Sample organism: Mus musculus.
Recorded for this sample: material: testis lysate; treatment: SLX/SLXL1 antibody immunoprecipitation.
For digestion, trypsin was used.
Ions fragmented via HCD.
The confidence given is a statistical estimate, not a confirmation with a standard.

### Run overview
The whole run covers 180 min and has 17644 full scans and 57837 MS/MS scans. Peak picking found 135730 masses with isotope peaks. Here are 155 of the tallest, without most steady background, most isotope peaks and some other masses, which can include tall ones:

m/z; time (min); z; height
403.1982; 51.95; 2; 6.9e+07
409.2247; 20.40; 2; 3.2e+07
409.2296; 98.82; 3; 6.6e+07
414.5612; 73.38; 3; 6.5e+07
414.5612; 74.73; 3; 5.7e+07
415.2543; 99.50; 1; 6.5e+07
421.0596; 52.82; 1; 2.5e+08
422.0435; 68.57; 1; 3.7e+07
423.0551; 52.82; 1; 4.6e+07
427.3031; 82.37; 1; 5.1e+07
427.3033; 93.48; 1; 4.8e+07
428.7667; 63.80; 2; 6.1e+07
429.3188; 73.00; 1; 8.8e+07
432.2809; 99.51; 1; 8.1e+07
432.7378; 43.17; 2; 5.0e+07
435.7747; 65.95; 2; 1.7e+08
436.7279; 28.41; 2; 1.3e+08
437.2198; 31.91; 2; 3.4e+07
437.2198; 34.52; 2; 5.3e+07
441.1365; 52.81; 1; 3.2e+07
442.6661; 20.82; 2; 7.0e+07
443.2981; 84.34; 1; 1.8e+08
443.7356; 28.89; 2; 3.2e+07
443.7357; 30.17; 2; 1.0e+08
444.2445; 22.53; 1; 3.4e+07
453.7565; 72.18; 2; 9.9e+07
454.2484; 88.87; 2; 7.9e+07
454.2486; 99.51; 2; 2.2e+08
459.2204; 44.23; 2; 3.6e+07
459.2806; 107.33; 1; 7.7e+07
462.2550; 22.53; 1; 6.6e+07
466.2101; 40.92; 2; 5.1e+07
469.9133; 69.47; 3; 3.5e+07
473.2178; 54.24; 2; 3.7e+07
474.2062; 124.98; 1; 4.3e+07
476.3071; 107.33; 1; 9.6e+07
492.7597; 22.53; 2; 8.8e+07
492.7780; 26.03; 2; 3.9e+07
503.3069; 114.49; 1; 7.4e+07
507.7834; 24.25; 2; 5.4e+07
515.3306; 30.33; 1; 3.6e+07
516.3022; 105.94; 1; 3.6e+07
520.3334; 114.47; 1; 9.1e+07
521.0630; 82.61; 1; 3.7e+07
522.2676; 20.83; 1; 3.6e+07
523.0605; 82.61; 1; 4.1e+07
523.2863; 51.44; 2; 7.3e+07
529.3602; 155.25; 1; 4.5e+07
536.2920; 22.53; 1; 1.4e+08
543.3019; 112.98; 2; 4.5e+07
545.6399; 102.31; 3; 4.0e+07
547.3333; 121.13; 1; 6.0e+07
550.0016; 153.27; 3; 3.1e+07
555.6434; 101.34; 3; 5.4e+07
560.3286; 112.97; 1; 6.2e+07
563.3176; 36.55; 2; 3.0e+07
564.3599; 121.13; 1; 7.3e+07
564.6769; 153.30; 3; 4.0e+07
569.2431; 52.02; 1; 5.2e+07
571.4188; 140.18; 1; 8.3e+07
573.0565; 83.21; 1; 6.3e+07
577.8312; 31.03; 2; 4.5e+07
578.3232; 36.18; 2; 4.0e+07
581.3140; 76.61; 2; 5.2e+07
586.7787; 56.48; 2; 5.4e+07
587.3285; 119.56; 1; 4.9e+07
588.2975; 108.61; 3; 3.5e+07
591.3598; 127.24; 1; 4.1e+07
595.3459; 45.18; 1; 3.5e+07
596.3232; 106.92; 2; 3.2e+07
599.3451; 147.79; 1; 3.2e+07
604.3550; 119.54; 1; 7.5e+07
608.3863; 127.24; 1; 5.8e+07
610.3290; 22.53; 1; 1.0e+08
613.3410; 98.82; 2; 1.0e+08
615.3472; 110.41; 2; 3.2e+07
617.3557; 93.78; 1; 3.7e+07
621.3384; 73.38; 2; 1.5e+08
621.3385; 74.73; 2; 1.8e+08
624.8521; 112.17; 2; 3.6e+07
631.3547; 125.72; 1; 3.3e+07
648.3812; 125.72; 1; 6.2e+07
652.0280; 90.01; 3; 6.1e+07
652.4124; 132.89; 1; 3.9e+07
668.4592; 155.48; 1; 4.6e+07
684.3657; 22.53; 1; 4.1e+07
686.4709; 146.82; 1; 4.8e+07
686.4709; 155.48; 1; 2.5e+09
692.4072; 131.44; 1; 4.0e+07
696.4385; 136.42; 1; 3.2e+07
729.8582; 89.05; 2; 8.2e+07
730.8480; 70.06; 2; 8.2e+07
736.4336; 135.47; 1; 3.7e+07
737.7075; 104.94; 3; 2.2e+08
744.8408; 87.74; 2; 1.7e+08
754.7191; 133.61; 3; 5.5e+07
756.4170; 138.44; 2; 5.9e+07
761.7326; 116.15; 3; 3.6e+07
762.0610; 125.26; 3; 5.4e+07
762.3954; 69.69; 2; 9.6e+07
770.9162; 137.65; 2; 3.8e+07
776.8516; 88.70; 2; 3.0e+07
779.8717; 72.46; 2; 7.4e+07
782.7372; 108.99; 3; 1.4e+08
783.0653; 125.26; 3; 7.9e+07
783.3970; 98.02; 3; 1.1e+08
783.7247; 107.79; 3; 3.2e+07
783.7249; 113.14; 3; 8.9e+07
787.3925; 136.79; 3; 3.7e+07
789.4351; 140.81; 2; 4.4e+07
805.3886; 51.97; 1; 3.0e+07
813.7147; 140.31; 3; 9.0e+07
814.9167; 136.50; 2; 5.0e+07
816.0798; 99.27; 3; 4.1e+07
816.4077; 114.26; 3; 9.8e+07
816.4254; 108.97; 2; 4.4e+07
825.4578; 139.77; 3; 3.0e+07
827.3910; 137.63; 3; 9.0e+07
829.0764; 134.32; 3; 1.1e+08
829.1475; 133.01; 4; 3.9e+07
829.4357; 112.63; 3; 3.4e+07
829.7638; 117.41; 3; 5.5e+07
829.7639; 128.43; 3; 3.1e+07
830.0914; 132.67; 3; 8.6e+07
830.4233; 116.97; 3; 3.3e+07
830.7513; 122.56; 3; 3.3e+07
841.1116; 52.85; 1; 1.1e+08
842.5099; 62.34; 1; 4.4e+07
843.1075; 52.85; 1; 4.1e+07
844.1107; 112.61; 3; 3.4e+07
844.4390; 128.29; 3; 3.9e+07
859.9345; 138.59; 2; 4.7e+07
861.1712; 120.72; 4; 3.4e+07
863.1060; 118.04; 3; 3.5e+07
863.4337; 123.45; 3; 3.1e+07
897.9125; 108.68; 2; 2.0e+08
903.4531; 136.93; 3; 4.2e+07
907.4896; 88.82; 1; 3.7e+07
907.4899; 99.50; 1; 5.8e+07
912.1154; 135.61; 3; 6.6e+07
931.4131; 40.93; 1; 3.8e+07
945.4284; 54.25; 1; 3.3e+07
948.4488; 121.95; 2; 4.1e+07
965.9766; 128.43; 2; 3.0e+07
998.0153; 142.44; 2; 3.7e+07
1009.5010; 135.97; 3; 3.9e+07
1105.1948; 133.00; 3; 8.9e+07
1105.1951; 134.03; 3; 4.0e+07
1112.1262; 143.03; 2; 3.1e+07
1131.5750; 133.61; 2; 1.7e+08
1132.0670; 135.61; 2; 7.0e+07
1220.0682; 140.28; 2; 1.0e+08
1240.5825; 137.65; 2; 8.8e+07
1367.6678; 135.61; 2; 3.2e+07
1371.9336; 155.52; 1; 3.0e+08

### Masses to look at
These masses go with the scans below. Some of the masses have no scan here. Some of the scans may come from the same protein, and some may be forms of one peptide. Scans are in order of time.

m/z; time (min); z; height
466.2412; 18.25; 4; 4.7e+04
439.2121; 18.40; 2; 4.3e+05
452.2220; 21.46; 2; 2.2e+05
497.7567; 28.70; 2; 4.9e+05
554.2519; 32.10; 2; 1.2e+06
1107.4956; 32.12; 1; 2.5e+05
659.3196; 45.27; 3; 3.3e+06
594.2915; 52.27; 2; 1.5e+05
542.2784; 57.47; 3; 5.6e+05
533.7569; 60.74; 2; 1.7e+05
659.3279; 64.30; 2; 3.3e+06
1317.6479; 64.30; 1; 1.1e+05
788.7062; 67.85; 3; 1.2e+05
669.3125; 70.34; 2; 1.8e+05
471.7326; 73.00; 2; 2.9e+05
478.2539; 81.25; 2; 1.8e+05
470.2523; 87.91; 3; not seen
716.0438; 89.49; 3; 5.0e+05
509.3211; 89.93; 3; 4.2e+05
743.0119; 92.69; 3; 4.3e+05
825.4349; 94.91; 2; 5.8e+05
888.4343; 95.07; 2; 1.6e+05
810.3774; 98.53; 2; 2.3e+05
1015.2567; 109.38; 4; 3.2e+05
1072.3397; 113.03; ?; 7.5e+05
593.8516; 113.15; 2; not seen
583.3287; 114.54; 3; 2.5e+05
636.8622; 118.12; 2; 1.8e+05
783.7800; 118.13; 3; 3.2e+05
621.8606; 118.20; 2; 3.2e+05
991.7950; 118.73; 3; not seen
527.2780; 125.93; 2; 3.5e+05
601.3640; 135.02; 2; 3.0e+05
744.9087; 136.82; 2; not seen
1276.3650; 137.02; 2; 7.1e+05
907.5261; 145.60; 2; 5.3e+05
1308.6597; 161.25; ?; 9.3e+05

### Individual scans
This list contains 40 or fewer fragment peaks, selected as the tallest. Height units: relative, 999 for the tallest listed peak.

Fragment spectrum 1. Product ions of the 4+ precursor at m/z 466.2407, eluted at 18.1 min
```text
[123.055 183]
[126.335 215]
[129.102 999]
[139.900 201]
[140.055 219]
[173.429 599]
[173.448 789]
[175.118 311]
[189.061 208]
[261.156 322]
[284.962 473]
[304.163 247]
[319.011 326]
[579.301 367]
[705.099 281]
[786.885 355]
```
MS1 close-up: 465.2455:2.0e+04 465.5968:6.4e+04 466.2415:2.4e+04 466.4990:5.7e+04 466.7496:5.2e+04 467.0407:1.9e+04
Hits: unknown

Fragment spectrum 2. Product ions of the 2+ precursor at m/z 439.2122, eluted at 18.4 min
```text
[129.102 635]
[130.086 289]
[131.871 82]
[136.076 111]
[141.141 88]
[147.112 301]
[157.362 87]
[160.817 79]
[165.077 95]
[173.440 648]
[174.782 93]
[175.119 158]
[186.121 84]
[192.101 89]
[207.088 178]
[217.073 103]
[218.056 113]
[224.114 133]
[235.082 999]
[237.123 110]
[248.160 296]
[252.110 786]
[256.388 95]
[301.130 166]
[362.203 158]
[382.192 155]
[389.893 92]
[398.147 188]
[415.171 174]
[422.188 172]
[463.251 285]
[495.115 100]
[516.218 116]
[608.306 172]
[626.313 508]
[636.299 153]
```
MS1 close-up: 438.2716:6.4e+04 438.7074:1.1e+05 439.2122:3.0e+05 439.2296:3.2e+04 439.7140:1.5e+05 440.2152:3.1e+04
Hits:
1. NHYTNTK - near certain
Peak labels:
* 129.102 = y_1-H2O
* 130.086 = y_1-NH3
* 136.076 = Y immonium
* 147.112 = y_1
* 224.114 = a_2
* 235.082 = b_2-NH3
* 248.160 = y_2
* 252.110 = b_2
* 301.130 = HY internal
* 362.203 = y_3
* 382.192 = y_6++
* 398.147 = b_3-NH3
* 415.171 = b_3
* 463.251 = y_4
* 516.218 = b_4
* 608.306 = y_5-H2O
* 626.313 = y_5

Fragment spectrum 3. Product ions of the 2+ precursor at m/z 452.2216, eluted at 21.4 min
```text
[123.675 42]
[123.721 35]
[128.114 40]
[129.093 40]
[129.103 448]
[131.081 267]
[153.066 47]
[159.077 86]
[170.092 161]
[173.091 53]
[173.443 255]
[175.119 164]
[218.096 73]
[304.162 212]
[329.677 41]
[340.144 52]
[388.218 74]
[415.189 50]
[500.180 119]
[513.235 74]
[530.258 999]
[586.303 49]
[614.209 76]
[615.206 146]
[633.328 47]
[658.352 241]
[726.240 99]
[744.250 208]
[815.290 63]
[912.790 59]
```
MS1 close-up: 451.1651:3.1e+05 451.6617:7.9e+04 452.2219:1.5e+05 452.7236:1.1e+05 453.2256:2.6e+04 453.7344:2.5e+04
Hits:
1. NMKPEER - very likely
Peak labels:
* 175.119 = y_1
* 218.096 = a_2
* 304.162 = y_2
* 329.677 = y_5++
* 415.189 = y_3-H2O
* 513.235 = y_4-NH3
* 530.258 = y_4
* 658.352 = y_5

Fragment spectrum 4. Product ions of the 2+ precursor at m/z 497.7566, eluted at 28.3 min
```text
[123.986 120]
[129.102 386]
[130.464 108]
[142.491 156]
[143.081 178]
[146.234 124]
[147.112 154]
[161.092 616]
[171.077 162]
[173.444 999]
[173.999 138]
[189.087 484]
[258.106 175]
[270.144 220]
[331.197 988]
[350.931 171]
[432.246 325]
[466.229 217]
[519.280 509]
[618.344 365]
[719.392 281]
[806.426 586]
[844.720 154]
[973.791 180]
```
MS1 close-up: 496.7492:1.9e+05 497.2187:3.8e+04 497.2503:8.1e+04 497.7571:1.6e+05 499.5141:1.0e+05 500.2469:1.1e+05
Hits:
1. TSSTVSTPSK - near certain
Peak labels:
* 129.102 = y_1-H2O
* 147.112 = y_1
* 161.092 = a_2
* 171.077 = b_2-H2O
* 189.087 = b_2
* 258.106 = b_3-H2O
* 331.197 = y_3
* 432.246 = y_4
* 519.280 = y_5
* 618.344 = y_6
* 719.392 = y_7
* 806.426 = y_8

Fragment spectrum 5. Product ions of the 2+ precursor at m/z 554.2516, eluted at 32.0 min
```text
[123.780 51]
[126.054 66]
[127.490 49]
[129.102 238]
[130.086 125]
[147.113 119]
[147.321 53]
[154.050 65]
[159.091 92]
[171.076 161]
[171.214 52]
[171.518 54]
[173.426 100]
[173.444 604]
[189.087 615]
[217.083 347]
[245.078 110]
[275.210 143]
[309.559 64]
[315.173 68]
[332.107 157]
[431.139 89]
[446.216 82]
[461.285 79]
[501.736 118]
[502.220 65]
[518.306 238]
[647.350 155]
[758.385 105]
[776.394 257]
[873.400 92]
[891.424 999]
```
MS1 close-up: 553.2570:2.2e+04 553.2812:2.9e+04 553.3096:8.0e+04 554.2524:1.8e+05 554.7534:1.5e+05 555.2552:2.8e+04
Hits:
1. SEDEEGWKK - near certain
Peak labels:
* 129.102 = y_1-H2O
* 130.086 = y_1-NH3
* 147.113 = y_1
* 159.091 = W immonium
* 189.087 = a_2
* 217.083 = b_2
* 245.078 = ED internal
* 275.210 = y_2
* 315.173 = y_5-H2O++
* 332.107 = b_3
* 431.139 = DEEG internal
* 446.216 = y_7++
* 461.285 = y_3
* 501.736 = y_8-H2O++
* 502.220 = y_8-NH3++
* 518.306 = y_4
* 647.350 = y_5
* 758.385 = y_6-H2O
* 776.394 = y_6
* 873.400 = y_7-H2O
* 891.424 = y_7

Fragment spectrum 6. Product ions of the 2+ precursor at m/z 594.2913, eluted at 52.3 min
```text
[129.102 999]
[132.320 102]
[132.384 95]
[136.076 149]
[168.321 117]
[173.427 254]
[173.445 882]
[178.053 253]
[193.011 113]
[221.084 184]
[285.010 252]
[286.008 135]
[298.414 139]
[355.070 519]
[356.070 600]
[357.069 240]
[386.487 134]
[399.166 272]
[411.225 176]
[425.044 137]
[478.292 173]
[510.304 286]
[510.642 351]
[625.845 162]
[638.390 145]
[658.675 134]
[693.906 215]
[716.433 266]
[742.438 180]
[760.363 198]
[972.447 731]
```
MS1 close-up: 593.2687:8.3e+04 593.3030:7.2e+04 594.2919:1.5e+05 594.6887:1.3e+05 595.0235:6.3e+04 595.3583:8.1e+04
Hits:
1. SKPDWYYTK - very likely
Peak labels:
* 129.102 = y_1-H2O
* 136.076 = Y immonium
* 411.225 = y_3
* 760.363 = y_5
* 972.447 = y_7

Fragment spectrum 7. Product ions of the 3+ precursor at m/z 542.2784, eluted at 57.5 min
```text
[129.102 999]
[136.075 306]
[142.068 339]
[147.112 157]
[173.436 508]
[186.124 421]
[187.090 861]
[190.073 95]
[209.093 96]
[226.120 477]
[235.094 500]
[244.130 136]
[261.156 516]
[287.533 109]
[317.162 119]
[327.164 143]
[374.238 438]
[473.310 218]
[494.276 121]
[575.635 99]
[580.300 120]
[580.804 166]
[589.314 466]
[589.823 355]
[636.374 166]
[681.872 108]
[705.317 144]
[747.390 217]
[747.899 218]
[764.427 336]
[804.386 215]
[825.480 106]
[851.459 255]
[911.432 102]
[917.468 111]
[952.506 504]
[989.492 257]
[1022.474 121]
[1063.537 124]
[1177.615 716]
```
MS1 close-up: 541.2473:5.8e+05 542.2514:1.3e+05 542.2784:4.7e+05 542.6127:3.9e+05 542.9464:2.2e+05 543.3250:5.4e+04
Hits:
1. MMGKPQTSGAYVLNK - near certain
Peak labels:
* 129.102 = y_1-H2O
* 136.075 = Y immonium
* 147.112 = y_1
* 186.124 = GK internal
* 226.120 = PQ internal
* 235.094 = a_2
* 244.130 = y_2-NH3
* 261.156 = y_2
* 317.162 = MGK internal
* 327.164 = PQT internal
* 374.238 = y_3
* 473.310 = y_4
* 580.804 = y_11-NH3++
* 589.314 = y_11++
* 636.374 = y_5
* 681.872 = y_13++
* 747.390 = y_14++
* 747.899 = y_14++ iso1
* 764.427 = y_7
* 851.459 = y_8
* 952.506 = y_9
* 1063.537 = y_10-NH3
* 1177.615 = y_11

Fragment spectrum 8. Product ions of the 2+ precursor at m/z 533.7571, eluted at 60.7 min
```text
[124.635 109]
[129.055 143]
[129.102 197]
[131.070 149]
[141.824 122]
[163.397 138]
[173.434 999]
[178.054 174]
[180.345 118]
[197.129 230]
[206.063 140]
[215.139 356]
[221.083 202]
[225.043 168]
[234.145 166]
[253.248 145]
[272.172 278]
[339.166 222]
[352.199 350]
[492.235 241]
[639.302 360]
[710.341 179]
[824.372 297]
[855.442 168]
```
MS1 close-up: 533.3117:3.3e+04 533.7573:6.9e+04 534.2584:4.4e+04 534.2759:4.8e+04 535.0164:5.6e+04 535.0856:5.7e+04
Hits:
1. ELNAFEESK - near certain
Peak labels:
* 129.102 = y_1-H2O
* 215.139 = a_2
* 234.145 = y_2
* 339.166 = b_3-H2O
* 492.235 = y_4
* 639.302 = y_5
* 710.341 = y_6
* 824.372 = y_7

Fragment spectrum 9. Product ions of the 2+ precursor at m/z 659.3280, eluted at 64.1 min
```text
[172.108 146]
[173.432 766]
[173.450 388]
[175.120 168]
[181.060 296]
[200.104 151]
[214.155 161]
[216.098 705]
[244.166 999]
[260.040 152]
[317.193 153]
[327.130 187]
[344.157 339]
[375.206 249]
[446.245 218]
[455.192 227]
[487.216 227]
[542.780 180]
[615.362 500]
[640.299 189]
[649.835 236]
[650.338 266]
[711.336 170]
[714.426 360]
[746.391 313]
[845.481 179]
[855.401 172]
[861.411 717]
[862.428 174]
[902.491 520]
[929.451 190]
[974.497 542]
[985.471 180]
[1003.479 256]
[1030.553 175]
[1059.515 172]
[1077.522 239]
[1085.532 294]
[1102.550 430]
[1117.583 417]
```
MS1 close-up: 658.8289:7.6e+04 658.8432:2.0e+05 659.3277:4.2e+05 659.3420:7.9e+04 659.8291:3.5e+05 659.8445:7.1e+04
Hits:
1. SQQLDSNVAMPK - near certain
Peak labels:
* 216.098 = b_2
* 244.166 = y_2
* 327.130 = b_3-NH3
* 344.157 = b_3
* 375.206 = y_3
* 446.245 = y_4
* 542.780 = y_10-H2O++
* 746.391 = y_7
* 861.411 = y_8
* 974.497 = y_9
* 1085.532 = y_10-NH3
* 1102.550 = y_10
Probably co-isolated: QASQGMVGQLAAR [z=2] - y_1 175.120, b_2 200.104, y_3 317.193, y_6 615.362, y_7 714.426, y_9 902.491, y_10 1030.553, y_11 1117.583

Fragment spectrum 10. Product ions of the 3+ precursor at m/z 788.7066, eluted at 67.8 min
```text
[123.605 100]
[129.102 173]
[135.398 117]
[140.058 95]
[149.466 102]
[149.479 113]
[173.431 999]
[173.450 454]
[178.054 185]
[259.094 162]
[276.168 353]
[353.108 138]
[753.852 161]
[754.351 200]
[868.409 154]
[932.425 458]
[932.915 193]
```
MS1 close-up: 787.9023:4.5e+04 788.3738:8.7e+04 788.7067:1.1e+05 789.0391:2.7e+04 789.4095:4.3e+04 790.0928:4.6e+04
Hits:
1. EEIKEEVFQEPAEEERDTR via the M+1 peak - toss-up
Peak labels:
* 259.094 = b_2
* 276.168 = y_2
* 753.852 = y_12++
* 754.351 = y_12++ iso1
* 932.425 = y_15++

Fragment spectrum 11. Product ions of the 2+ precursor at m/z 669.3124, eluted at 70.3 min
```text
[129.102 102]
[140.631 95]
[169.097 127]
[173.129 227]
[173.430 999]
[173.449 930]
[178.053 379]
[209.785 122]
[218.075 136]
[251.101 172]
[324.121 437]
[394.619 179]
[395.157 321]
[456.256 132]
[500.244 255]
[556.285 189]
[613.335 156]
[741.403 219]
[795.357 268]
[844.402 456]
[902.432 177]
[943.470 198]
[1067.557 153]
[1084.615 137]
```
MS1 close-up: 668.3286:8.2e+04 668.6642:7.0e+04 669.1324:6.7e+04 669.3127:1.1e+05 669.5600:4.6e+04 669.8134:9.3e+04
Hits:
1. [Gln->pyro-Glu]-QDPAVC[Carbamidomethyl]ALHTDK - near certain
Peak labels:
* 129.102 = y_1-H2O
* 324.121 = b_3
* 395.157 = b_4
* 500.244 = y_4
* 556.285 = y_10++
* 613.335 = y_5
* 844.402 = y_7
* 943.470 = y_8

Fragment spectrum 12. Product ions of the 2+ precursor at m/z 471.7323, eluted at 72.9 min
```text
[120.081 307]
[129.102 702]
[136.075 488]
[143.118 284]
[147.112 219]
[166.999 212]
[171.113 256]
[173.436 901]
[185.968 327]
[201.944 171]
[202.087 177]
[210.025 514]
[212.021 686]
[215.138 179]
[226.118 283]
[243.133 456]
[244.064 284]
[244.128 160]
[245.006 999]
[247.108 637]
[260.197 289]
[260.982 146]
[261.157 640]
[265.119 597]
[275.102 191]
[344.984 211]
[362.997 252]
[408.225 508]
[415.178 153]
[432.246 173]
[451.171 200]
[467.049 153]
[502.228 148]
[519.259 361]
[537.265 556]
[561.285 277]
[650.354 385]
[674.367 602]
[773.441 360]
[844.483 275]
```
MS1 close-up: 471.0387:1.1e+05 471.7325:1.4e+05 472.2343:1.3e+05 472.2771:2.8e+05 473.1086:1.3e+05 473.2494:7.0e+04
Hits:
1. EYLEFNK - near certain
Peak labels:
* 120.081 = F immonium
* 129.102 = y_1-H2O
* 136.075 = Y immonium
* 147.112 = y_1
* 244.128 = y_2-NH3
* 261.157 = y_2
* 265.119 = a_2
* 275.102 = b_2-H2O
* 408.225 = y_3
* 519.259 = y_4-H2O
* 537.265 = y_4
* 650.354 = y_5
Probably co-isolated: VAVLEGDLK [z=2] - b_2 171.113, y_2 260.197, y_4 432.246, y_5 561.285, y_7 773.441, y_8 844.483

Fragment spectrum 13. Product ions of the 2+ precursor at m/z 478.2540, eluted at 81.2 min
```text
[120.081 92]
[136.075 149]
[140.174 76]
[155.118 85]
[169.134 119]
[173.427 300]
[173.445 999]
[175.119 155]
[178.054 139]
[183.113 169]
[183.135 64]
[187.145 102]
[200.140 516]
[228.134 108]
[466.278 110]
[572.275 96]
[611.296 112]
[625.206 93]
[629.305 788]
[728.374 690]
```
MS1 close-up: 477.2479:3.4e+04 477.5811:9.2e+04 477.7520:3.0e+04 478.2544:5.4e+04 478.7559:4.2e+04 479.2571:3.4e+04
Hits:
1. NLVGFYSR - near certain
Peak labels:
* 120.081 = F immonium
* 136.075 = Y immonium
* 175.119 = y_1
* 200.140 = a_2
* 228.134 = b_2
* 611.296 = y_5-H2O
* 629.305 = y_5
* 728.374 = y_6

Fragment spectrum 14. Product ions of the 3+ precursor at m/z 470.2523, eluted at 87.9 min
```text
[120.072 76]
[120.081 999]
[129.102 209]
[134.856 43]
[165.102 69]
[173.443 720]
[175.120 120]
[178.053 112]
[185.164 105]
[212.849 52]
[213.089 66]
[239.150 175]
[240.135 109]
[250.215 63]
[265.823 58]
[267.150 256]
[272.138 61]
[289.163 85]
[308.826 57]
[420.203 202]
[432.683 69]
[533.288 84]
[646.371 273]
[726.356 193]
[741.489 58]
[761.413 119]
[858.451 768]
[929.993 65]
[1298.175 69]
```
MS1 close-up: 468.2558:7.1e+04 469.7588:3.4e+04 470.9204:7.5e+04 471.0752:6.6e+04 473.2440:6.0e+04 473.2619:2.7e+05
Hits:
1. FFQKPDLLMNR - near certain
Peak labels:
* 120.081 = F immonium
* 175.120 = y_1
* 213.089 = PD internal
* 267.150 = y_4++
* 272.138 = y_2-NH3
* 289.163 = y_2
* 420.203 = y_3
* 533.288 = y_4
* 646.371 = y_5
* 858.451 = y_7

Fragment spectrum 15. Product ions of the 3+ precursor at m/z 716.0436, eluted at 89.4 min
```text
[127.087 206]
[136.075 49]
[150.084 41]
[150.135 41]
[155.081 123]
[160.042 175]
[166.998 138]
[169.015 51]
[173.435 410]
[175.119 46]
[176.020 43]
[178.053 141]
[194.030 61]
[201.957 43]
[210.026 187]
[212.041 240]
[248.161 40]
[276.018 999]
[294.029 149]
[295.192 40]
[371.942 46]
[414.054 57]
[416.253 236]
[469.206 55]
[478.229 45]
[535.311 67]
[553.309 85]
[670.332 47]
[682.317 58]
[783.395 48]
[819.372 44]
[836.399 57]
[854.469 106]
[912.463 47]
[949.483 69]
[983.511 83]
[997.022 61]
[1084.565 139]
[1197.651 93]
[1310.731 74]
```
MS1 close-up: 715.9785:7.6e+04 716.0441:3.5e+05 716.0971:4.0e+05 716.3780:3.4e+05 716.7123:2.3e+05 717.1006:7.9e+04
Hits:
1. GPPDGAQNVLLTESTLHPATK - very likely
Peak labels:
* 127.087 = a_2
* 155.081 = b_2
* 248.161 = y_2
* 416.253 = y_4
* 469.206 = PDGAQ internal
* 553.309 = y_5
* 819.372 = b_9-NH3
* 836.399 = b_9
* 854.469 = y_8
* 949.483 = b_10
* 983.511 = y_9
* 1084.565 = y_10
* 1197.651 = y_11
* 1310.731 = y_12

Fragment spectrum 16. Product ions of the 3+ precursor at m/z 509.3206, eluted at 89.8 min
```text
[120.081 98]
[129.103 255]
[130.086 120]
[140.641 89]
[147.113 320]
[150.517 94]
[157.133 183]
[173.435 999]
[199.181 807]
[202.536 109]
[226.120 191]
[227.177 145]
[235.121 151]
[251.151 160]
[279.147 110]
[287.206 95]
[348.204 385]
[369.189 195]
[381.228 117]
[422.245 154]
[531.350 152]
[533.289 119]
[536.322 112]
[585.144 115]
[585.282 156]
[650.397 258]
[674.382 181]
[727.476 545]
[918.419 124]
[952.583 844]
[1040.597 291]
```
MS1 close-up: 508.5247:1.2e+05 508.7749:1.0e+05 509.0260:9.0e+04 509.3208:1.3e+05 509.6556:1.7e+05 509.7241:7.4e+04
Hits:
1. IIPLHPQPVTVALK - very likely
Peak labels:
* 129.103 = y_1-H2O
* 130.086 = y_1-NH3
* 147.113 = y_1
* 199.181 = a_2
* 226.120 = PQ internal
* 227.177 = b_2
* 235.121 = HP internal
* 251.151 = LH internal
* 348.204 = PLH internal
* 422.245 = PQPV internal
* 531.350 = y_5
* 536.322 = y_10-H2O++
* 650.397 = y_12++
* 727.476 = y_7
* 952.583 = y_9

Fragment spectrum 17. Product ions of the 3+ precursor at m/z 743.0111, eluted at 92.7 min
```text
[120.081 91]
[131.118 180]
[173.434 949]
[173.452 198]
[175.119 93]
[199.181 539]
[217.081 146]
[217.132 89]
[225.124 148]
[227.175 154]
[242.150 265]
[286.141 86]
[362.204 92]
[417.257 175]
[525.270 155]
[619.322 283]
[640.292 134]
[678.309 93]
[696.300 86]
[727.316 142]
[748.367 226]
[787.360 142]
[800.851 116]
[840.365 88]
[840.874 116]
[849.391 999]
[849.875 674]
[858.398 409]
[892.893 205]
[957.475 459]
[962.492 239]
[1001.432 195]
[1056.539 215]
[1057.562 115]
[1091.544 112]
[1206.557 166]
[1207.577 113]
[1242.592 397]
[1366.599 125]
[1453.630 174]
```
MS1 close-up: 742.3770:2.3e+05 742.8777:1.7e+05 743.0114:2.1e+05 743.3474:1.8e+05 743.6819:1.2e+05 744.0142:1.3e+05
Hits:
1. LLSESPFSC[Carbamidomethyl]DELTESDNKR - near certain
Peak labels:
* 120.081 = F immonium
* 175.119 = y_1
* 199.181 = a_2
* 217.081 = SE internal
* 227.175 = b_2
* 417.257 = y_3
* 619.322 = y_5
* 727.316 = y_12++
* 748.367 = y_6
* 800.851 = y_13++
* 840.365 = y_14-H2O++
* 840.874 = y_14-NH3++
* 849.391 = y_7
* 892.893 = y_15++
* 962.492 = y_8
* 1091.544 = y_9
* 1206.557 = y_10
* 1366.599 = y_11
* 1453.630 = y_12
Probably co-isolated: LQGEVVAFDYQSK [z=2] - b_2 242.150, y_3 362.204, y_4 525.270, y_5 640.292, y_6 787.360, y_7 858.398, y_8 957.475, y_9 1056.539

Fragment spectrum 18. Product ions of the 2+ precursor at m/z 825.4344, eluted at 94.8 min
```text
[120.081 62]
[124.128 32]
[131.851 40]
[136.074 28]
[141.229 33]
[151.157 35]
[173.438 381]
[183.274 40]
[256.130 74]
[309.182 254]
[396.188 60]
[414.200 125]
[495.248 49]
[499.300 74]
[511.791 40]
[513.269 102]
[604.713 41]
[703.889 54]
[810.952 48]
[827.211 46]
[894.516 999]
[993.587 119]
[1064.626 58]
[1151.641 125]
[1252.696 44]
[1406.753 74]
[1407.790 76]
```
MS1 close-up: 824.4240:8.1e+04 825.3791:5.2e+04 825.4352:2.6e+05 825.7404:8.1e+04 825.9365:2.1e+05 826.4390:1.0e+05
Hits:
1. DQPGTSAVPNLAPVGAR - very likely
Peak labels:
* 256.130 = PGT internal
* 414.200 = PGTSA internal
* 499.300 = y_5
* 513.269 = PGTSAV internal
* 703.889 = y_15++
* 894.516 = y_9
* 993.587 = y_10
* 1064.626 = y_11
* 1151.641 = y_12
* 1252.696 = y_13
* 1406.753 = y_15

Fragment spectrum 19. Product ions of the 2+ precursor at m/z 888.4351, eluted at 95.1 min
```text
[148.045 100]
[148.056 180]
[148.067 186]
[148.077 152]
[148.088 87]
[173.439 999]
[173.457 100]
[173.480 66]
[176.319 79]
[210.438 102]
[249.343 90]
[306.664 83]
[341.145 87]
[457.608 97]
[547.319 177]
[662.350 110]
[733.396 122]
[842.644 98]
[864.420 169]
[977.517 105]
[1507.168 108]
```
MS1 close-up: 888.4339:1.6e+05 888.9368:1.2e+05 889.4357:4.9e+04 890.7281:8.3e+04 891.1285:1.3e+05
Hits:
1. VSPQDANSLMAN[Deamidated]GTLTR - very likely
Peak labels:
* 341.145 = PQD internal
* 547.319 = y_5
* 662.350 = y_6
* 733.396 = y_7
* 864.420 = y_8
* 977.517 = y_9

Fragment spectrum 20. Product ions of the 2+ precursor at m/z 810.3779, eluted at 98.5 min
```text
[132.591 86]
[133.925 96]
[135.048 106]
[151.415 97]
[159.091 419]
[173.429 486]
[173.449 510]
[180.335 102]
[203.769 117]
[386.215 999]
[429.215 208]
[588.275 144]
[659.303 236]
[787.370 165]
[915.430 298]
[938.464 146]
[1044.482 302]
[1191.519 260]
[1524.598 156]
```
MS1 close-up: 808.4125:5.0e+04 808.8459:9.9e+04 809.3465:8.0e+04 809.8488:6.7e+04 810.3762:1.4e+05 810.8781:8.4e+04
Hits:
1. LEWFEQQASDPNR - near certain
Peak labels:
* 159.091 = W immonium
* 386.215 = y_3
* 429.215 = b_3
* 588.275 = y_5
* 787.370 = y_7
* 915.430 = y_8
* 1044.482 = y_9

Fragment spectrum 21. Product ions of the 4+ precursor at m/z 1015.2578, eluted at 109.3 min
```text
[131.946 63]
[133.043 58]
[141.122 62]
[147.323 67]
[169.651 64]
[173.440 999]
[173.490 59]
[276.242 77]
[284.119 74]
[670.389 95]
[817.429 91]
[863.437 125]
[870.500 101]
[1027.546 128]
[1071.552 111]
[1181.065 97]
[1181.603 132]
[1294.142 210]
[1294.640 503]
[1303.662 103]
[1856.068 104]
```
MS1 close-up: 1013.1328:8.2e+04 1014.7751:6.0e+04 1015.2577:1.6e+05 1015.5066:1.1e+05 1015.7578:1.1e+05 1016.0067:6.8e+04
Hits:
1. KQSVNISLSGC[Carbamidomethyl]QPAPEGYSPTLQWQQQQVAHFSTVR via the M+1 peak - toss-up
Peak labels:
* 133.043 = C(cam) immonium
* 670.389 = b_6
* 817.429 = y_7
* 863.437 = y_14-NH3++
* 870.500 = b_8
* 1027.546 = y_17++
* 1294.142 = y_22++
* 1294.640 = y_22++ iso1

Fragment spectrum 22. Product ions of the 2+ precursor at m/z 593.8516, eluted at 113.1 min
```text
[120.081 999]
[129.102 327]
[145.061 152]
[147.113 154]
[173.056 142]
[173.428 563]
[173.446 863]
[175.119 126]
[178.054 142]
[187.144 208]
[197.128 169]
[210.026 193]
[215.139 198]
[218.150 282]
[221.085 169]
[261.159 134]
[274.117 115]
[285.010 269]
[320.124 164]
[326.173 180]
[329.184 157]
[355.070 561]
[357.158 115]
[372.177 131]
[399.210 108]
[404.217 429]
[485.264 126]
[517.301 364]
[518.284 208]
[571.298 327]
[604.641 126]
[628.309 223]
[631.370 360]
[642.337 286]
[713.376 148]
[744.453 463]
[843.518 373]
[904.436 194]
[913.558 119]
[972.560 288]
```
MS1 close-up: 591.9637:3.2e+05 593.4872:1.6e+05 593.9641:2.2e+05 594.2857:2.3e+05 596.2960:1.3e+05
Hits:
1. LTEVILEELK - near certain
Peak labels:
* 129.102 = y_1-H2O
* 147.113 = y_1
* 187.144 = a_2
* 197.128 = b_2-H2O
* 215.139 = b_2
* 326.173 = b_3-H2O
* 372.177 = LEE internal
* 485.264 = ILEE internal
* 518.284 = y_4
* 631.370 = y_5
* 744.453 = y_6
* 843.518 = y_7
* 972.560 = y_8
Probably co-isolated: TPVC[Carbamidomethyl]GIFVDFATASHR [z=3] - y_1 175.119, y_3 399.210, y_5 571.298, b_6 628.309, y_6 642.337

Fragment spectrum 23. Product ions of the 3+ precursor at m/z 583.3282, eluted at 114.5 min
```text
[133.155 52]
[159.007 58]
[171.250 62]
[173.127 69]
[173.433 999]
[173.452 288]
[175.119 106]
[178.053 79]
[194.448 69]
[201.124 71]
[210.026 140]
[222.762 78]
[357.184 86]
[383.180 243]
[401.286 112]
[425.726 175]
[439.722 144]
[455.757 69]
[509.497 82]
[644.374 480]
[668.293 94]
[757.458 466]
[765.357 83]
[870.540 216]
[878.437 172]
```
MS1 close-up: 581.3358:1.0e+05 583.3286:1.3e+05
Hits:
1. PSLSHENLLINELIR - very likely
Peak labels:
* 173.127 = SL-CO internal
* 175.119 = y_1
* 201.124 = SL internal
* 383.180 = b_7++
* 401.286 = y_3
* 439.722 = b_8++
* 644.374 = y_5
* 757.458 = y_6
* 765.357 = b_7
* 870.540 = y_7
* 878.437 = b_8

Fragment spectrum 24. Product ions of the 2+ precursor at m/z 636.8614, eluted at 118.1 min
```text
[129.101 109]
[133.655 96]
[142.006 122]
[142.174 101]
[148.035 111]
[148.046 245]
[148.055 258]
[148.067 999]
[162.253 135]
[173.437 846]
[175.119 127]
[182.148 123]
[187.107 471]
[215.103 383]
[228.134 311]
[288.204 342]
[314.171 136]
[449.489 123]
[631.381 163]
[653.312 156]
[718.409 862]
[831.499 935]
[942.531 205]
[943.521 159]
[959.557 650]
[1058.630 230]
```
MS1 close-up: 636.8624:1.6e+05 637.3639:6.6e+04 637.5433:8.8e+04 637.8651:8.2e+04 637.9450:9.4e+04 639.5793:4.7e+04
Hits:
1. DVVQLSTLEIR - near certain
Peak labels:
* 175.119 = y_1
* 187.107 = a_2
* 215.103 = b_2
* 228.134 = VQ internal
* 288.204 = y_2
* 314.171 = b_3
* 631.381 = y_5
* 718.409 = y_6
* 831.499 = y_7
* 942.531 = y_8-NH3
* 959.557 = y_8
* 1058.630 = y_9

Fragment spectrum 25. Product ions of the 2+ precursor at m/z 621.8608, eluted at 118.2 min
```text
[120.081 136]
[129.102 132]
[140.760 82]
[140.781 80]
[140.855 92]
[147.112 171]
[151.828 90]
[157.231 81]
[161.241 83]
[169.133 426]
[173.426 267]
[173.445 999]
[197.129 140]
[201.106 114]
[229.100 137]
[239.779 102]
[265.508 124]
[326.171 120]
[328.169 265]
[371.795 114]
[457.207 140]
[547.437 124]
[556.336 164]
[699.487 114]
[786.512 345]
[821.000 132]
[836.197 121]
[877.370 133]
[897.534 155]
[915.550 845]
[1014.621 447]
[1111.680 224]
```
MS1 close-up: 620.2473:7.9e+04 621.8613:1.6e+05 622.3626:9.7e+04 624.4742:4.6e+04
Hits:
1. MPVESLNVLLK - near certain
Peak labels:
* 129.102 = y_1-H2O
* 147.112 = y_1
* 169.133 = PV-CO internal
* 197.129 = PV internal
* 201.106 = a_2
* 229.100 = b_2
* 326.171 = PVE internal
* 328.169 = b_3
* 457.207 = b_4
* 556.336 = y_10++
* 699.487 = y_6
* 786.512 = y_7
* 897.534 = y_8-H2O
* 915.550 = y_8
* 1014.621 = y_9
* 1111.680 = y_10

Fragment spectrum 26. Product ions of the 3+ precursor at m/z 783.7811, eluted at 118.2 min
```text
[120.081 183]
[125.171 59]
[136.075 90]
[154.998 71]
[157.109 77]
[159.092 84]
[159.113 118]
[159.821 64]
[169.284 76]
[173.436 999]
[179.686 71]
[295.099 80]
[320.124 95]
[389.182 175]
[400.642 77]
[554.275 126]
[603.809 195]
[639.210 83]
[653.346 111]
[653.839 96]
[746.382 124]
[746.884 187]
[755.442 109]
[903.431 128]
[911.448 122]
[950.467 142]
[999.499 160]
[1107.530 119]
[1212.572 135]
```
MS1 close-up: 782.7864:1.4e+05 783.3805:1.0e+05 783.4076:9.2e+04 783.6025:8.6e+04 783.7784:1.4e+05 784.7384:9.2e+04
Hits: unassigned

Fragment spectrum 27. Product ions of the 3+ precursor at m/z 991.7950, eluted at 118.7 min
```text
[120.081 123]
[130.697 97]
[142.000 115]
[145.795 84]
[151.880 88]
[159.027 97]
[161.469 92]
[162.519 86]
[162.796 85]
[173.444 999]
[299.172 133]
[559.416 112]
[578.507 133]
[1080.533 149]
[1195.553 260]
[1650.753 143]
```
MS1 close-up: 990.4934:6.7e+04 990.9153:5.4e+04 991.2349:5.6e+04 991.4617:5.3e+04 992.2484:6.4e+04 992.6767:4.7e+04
Hits:
1. GIQLYDTPYEPEGQSVDSDSESTVSLR via the M+1 peak - toss-up
Peak labels:
* 299.172 = b_3
* 1080.533 = y_10
* 1195.553 = y_11

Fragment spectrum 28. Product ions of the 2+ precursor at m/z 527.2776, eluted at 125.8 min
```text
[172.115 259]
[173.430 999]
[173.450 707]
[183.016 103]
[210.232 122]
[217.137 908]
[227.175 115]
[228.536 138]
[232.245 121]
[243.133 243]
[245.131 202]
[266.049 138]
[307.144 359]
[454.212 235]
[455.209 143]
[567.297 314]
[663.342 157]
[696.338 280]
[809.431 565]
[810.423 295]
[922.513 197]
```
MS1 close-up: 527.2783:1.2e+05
Hits:
1. MLLELFC[Carbamidomethyl]K - near certain
Peak labels:
* 217.137 = a_2
* 227.175 = LL internal
* 243.133 = LE internal
* 245.131 = b_2
* 307.144 = y_2
* 454.212 = y_3
* 567.297 = y_4
* 696.338 = y_5
* 809.431 = y_6
* 922.513 = y_7

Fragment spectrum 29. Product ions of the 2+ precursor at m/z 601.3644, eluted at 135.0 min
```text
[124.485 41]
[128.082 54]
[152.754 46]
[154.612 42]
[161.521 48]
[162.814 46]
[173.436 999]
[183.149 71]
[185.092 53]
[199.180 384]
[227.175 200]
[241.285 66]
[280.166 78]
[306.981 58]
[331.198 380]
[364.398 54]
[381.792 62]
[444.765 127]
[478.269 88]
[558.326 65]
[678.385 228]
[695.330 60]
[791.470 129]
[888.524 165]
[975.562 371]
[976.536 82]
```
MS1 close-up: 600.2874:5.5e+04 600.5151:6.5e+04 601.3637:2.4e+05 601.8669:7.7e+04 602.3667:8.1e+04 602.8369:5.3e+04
Hits:
1. LLSPLSLFPSK - near certain
Peak labels:
* 185.092 = SP internal
* 199.180 = a_2
* 227.175 = b_2
* 331.198 = y_3
* 444.765 = y_8++
* 478.269 = y_4
* 678.385 = y_6
* 791.470 = y_7
* 888.524 = y_8
* 975.562 = y_9

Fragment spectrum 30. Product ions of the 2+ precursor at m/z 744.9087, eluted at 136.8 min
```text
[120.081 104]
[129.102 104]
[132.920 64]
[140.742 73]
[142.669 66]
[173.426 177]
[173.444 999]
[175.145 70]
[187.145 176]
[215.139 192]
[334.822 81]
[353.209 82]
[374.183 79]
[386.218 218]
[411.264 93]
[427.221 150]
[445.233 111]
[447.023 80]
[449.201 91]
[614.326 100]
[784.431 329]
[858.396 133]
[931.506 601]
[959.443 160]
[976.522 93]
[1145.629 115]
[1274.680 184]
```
Hits:
1. TLETIFGIIDNPR - near certain
Peak labels:
* 120.081 = F immonium
* 187.145 = a_2
* 215.139 = b_2
* 386.218 = y_3
* 427.221 = b_4-H2O
* 445.233 = b_4
* 614.326 = y_5
* 784.431 = y_7
* 931.506 = y_8
* 1145.629 = y_10
* 1274.680 = y_11

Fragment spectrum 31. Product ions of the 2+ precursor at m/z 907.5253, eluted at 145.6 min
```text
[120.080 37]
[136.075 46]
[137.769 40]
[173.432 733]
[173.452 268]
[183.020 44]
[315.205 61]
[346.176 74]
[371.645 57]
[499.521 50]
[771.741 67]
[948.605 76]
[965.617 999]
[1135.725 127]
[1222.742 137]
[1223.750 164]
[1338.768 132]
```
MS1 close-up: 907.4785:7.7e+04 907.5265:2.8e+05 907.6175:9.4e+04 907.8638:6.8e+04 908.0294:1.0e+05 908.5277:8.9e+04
Hits:
1. YSLLDSGLPPLLGVLTR - toss-up
Peak labels:
* 136.075 = Y immonium
* 346.176 = b_3-H2O
* 948.605 = y_9-NH3
* 965.617 = y_9
* 1135.725 = y_11
* 1222.742 = y_12
* 1223.750 = y_12 iso1

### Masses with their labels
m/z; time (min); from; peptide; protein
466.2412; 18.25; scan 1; no label; -
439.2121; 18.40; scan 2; NHYTNTK; Rbm27 (or a close relative)
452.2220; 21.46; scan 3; NMKPEER; Rbm27
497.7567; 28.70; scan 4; TSSTVSTPSK; Rbm27
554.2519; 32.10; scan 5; SEDEEGWKK; Gemin2
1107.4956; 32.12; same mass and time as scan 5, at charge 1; SEDEEGWKK; Gemin2
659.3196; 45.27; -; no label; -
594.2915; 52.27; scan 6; SKPDWYYTK; Gsto2
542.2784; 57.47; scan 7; MMGKPQTSGAYVLNK; Rbm27
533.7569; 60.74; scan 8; ELNAFEESK; Cep20
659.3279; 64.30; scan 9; SQQLDSNVAMPK; Gemin2
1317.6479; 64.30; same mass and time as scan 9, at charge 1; SQQLDSNVAMPK; Gemin2
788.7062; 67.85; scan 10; EEIKEEVFQEPAEEERDTR via the M+1 peak (uncertain); Rbm27, if the peptide is right
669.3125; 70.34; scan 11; [Gln->pyro-Glu]-QDPAVC[Carbamidomethyl]ALHTDK; Gsto2
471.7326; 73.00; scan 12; EYLEFNK; Cep20
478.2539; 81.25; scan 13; NLVGFYSR; Ccdc87
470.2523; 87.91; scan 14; FFQKPDLLMNR; Ccdc87
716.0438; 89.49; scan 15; GPPDGAQNVLLTESTLHPATK; Cep20
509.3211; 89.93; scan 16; IIPLHPQPVTVALK; Ccdc87
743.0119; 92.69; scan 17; LLSESPFSC[Carbamidomethyl]DELTESDNKR; Akap4
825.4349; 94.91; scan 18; DQPGTSAVPNLAPVGAR; Rbm27
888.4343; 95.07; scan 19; VSPQDANSLMAN[Deamidated]GTLTR; Ctnnd1
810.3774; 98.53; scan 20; LEWFEQQASDPNR; Ccdc87
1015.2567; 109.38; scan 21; KQSVNISLSGC[Carbamidomethyl]QPAPEGYSPTLQWQQQQVAHFSTVR via the M+1 peak (uncertain); Gemin2, if the peptide is right
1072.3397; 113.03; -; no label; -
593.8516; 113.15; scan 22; LTEVILEELK; Ccdc87
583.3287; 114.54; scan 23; PSLSHENLLINELIR; Cep20
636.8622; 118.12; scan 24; DVVQLSTLEIR; Ccdc169
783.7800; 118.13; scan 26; no label; -
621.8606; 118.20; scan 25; MPVESLNVLLK; Ccdc169
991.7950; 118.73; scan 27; GIQLYDTPYEPEGQSVDSDSESTVSLR via the M+1 peak (uncertain); Shb, if the peptide is right
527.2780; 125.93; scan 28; MLLELFC[Carbamidomethyl]K; Gsto2
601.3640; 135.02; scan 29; LLSPLSLFPSK; Ccdc87
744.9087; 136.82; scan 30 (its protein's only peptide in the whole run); TLETIFGIIDNPR; Moap1 (rests on one peptide)
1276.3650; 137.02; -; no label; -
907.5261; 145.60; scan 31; YSLLDSGLPPLLGVLTR (uncertain); Ccdc87, if the peptide is right
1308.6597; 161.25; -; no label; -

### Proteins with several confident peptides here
- Scans 2, 3, 4, 7 and 18: 5 peptides of RNA-binding protein 27 (Rbm27, Q5SFM8). These scans cover residues 395-411, 595-601, 731-745, 854-860 and 883-892 of its 1060 residues. 1 of the peptides could also come from a close relative. Scan 10 may belong here too.
- Scans 5 and 9: 2 peptides of Gem-associated protein 2 (Gemin2, Q9CQQ4). These scans cover residues 115-135 of its 269 residues. Scan 21 may belong here too.
- Scans 6, 11 and 28: 3 peptides of Glutathione S-transferase omega-2 (Gsto2, Q8K2Q2). These scans cover residues 58-66, 115-122 and 209-220 of its 248 residues.
- Scans 8, 12, 15 and 23: 4 peptides of Centrosomal protein 20 (Cep20, Q9CZS3). These scans cover residues 44-65, 92-100 and 117-137 of its 174 residues.
- Scans 13, 14, 16, 20, 22 and 29: 6 peptides of Coiled-coil domain-containing protein 87 (Ccdc87, Q8CDL9). These scans cover residues 17-27, 83-92, 422-435, 545-552 and 733-756 of its 855 residues. Scan 31 may belong here too.
- Scans 24 and 25: 2 peptides of Coiled-coil domain-containing protein 169 (Ccdc169, Q8BXX9). These scans cover residues 29-39 and 103-113 of its 214 residues.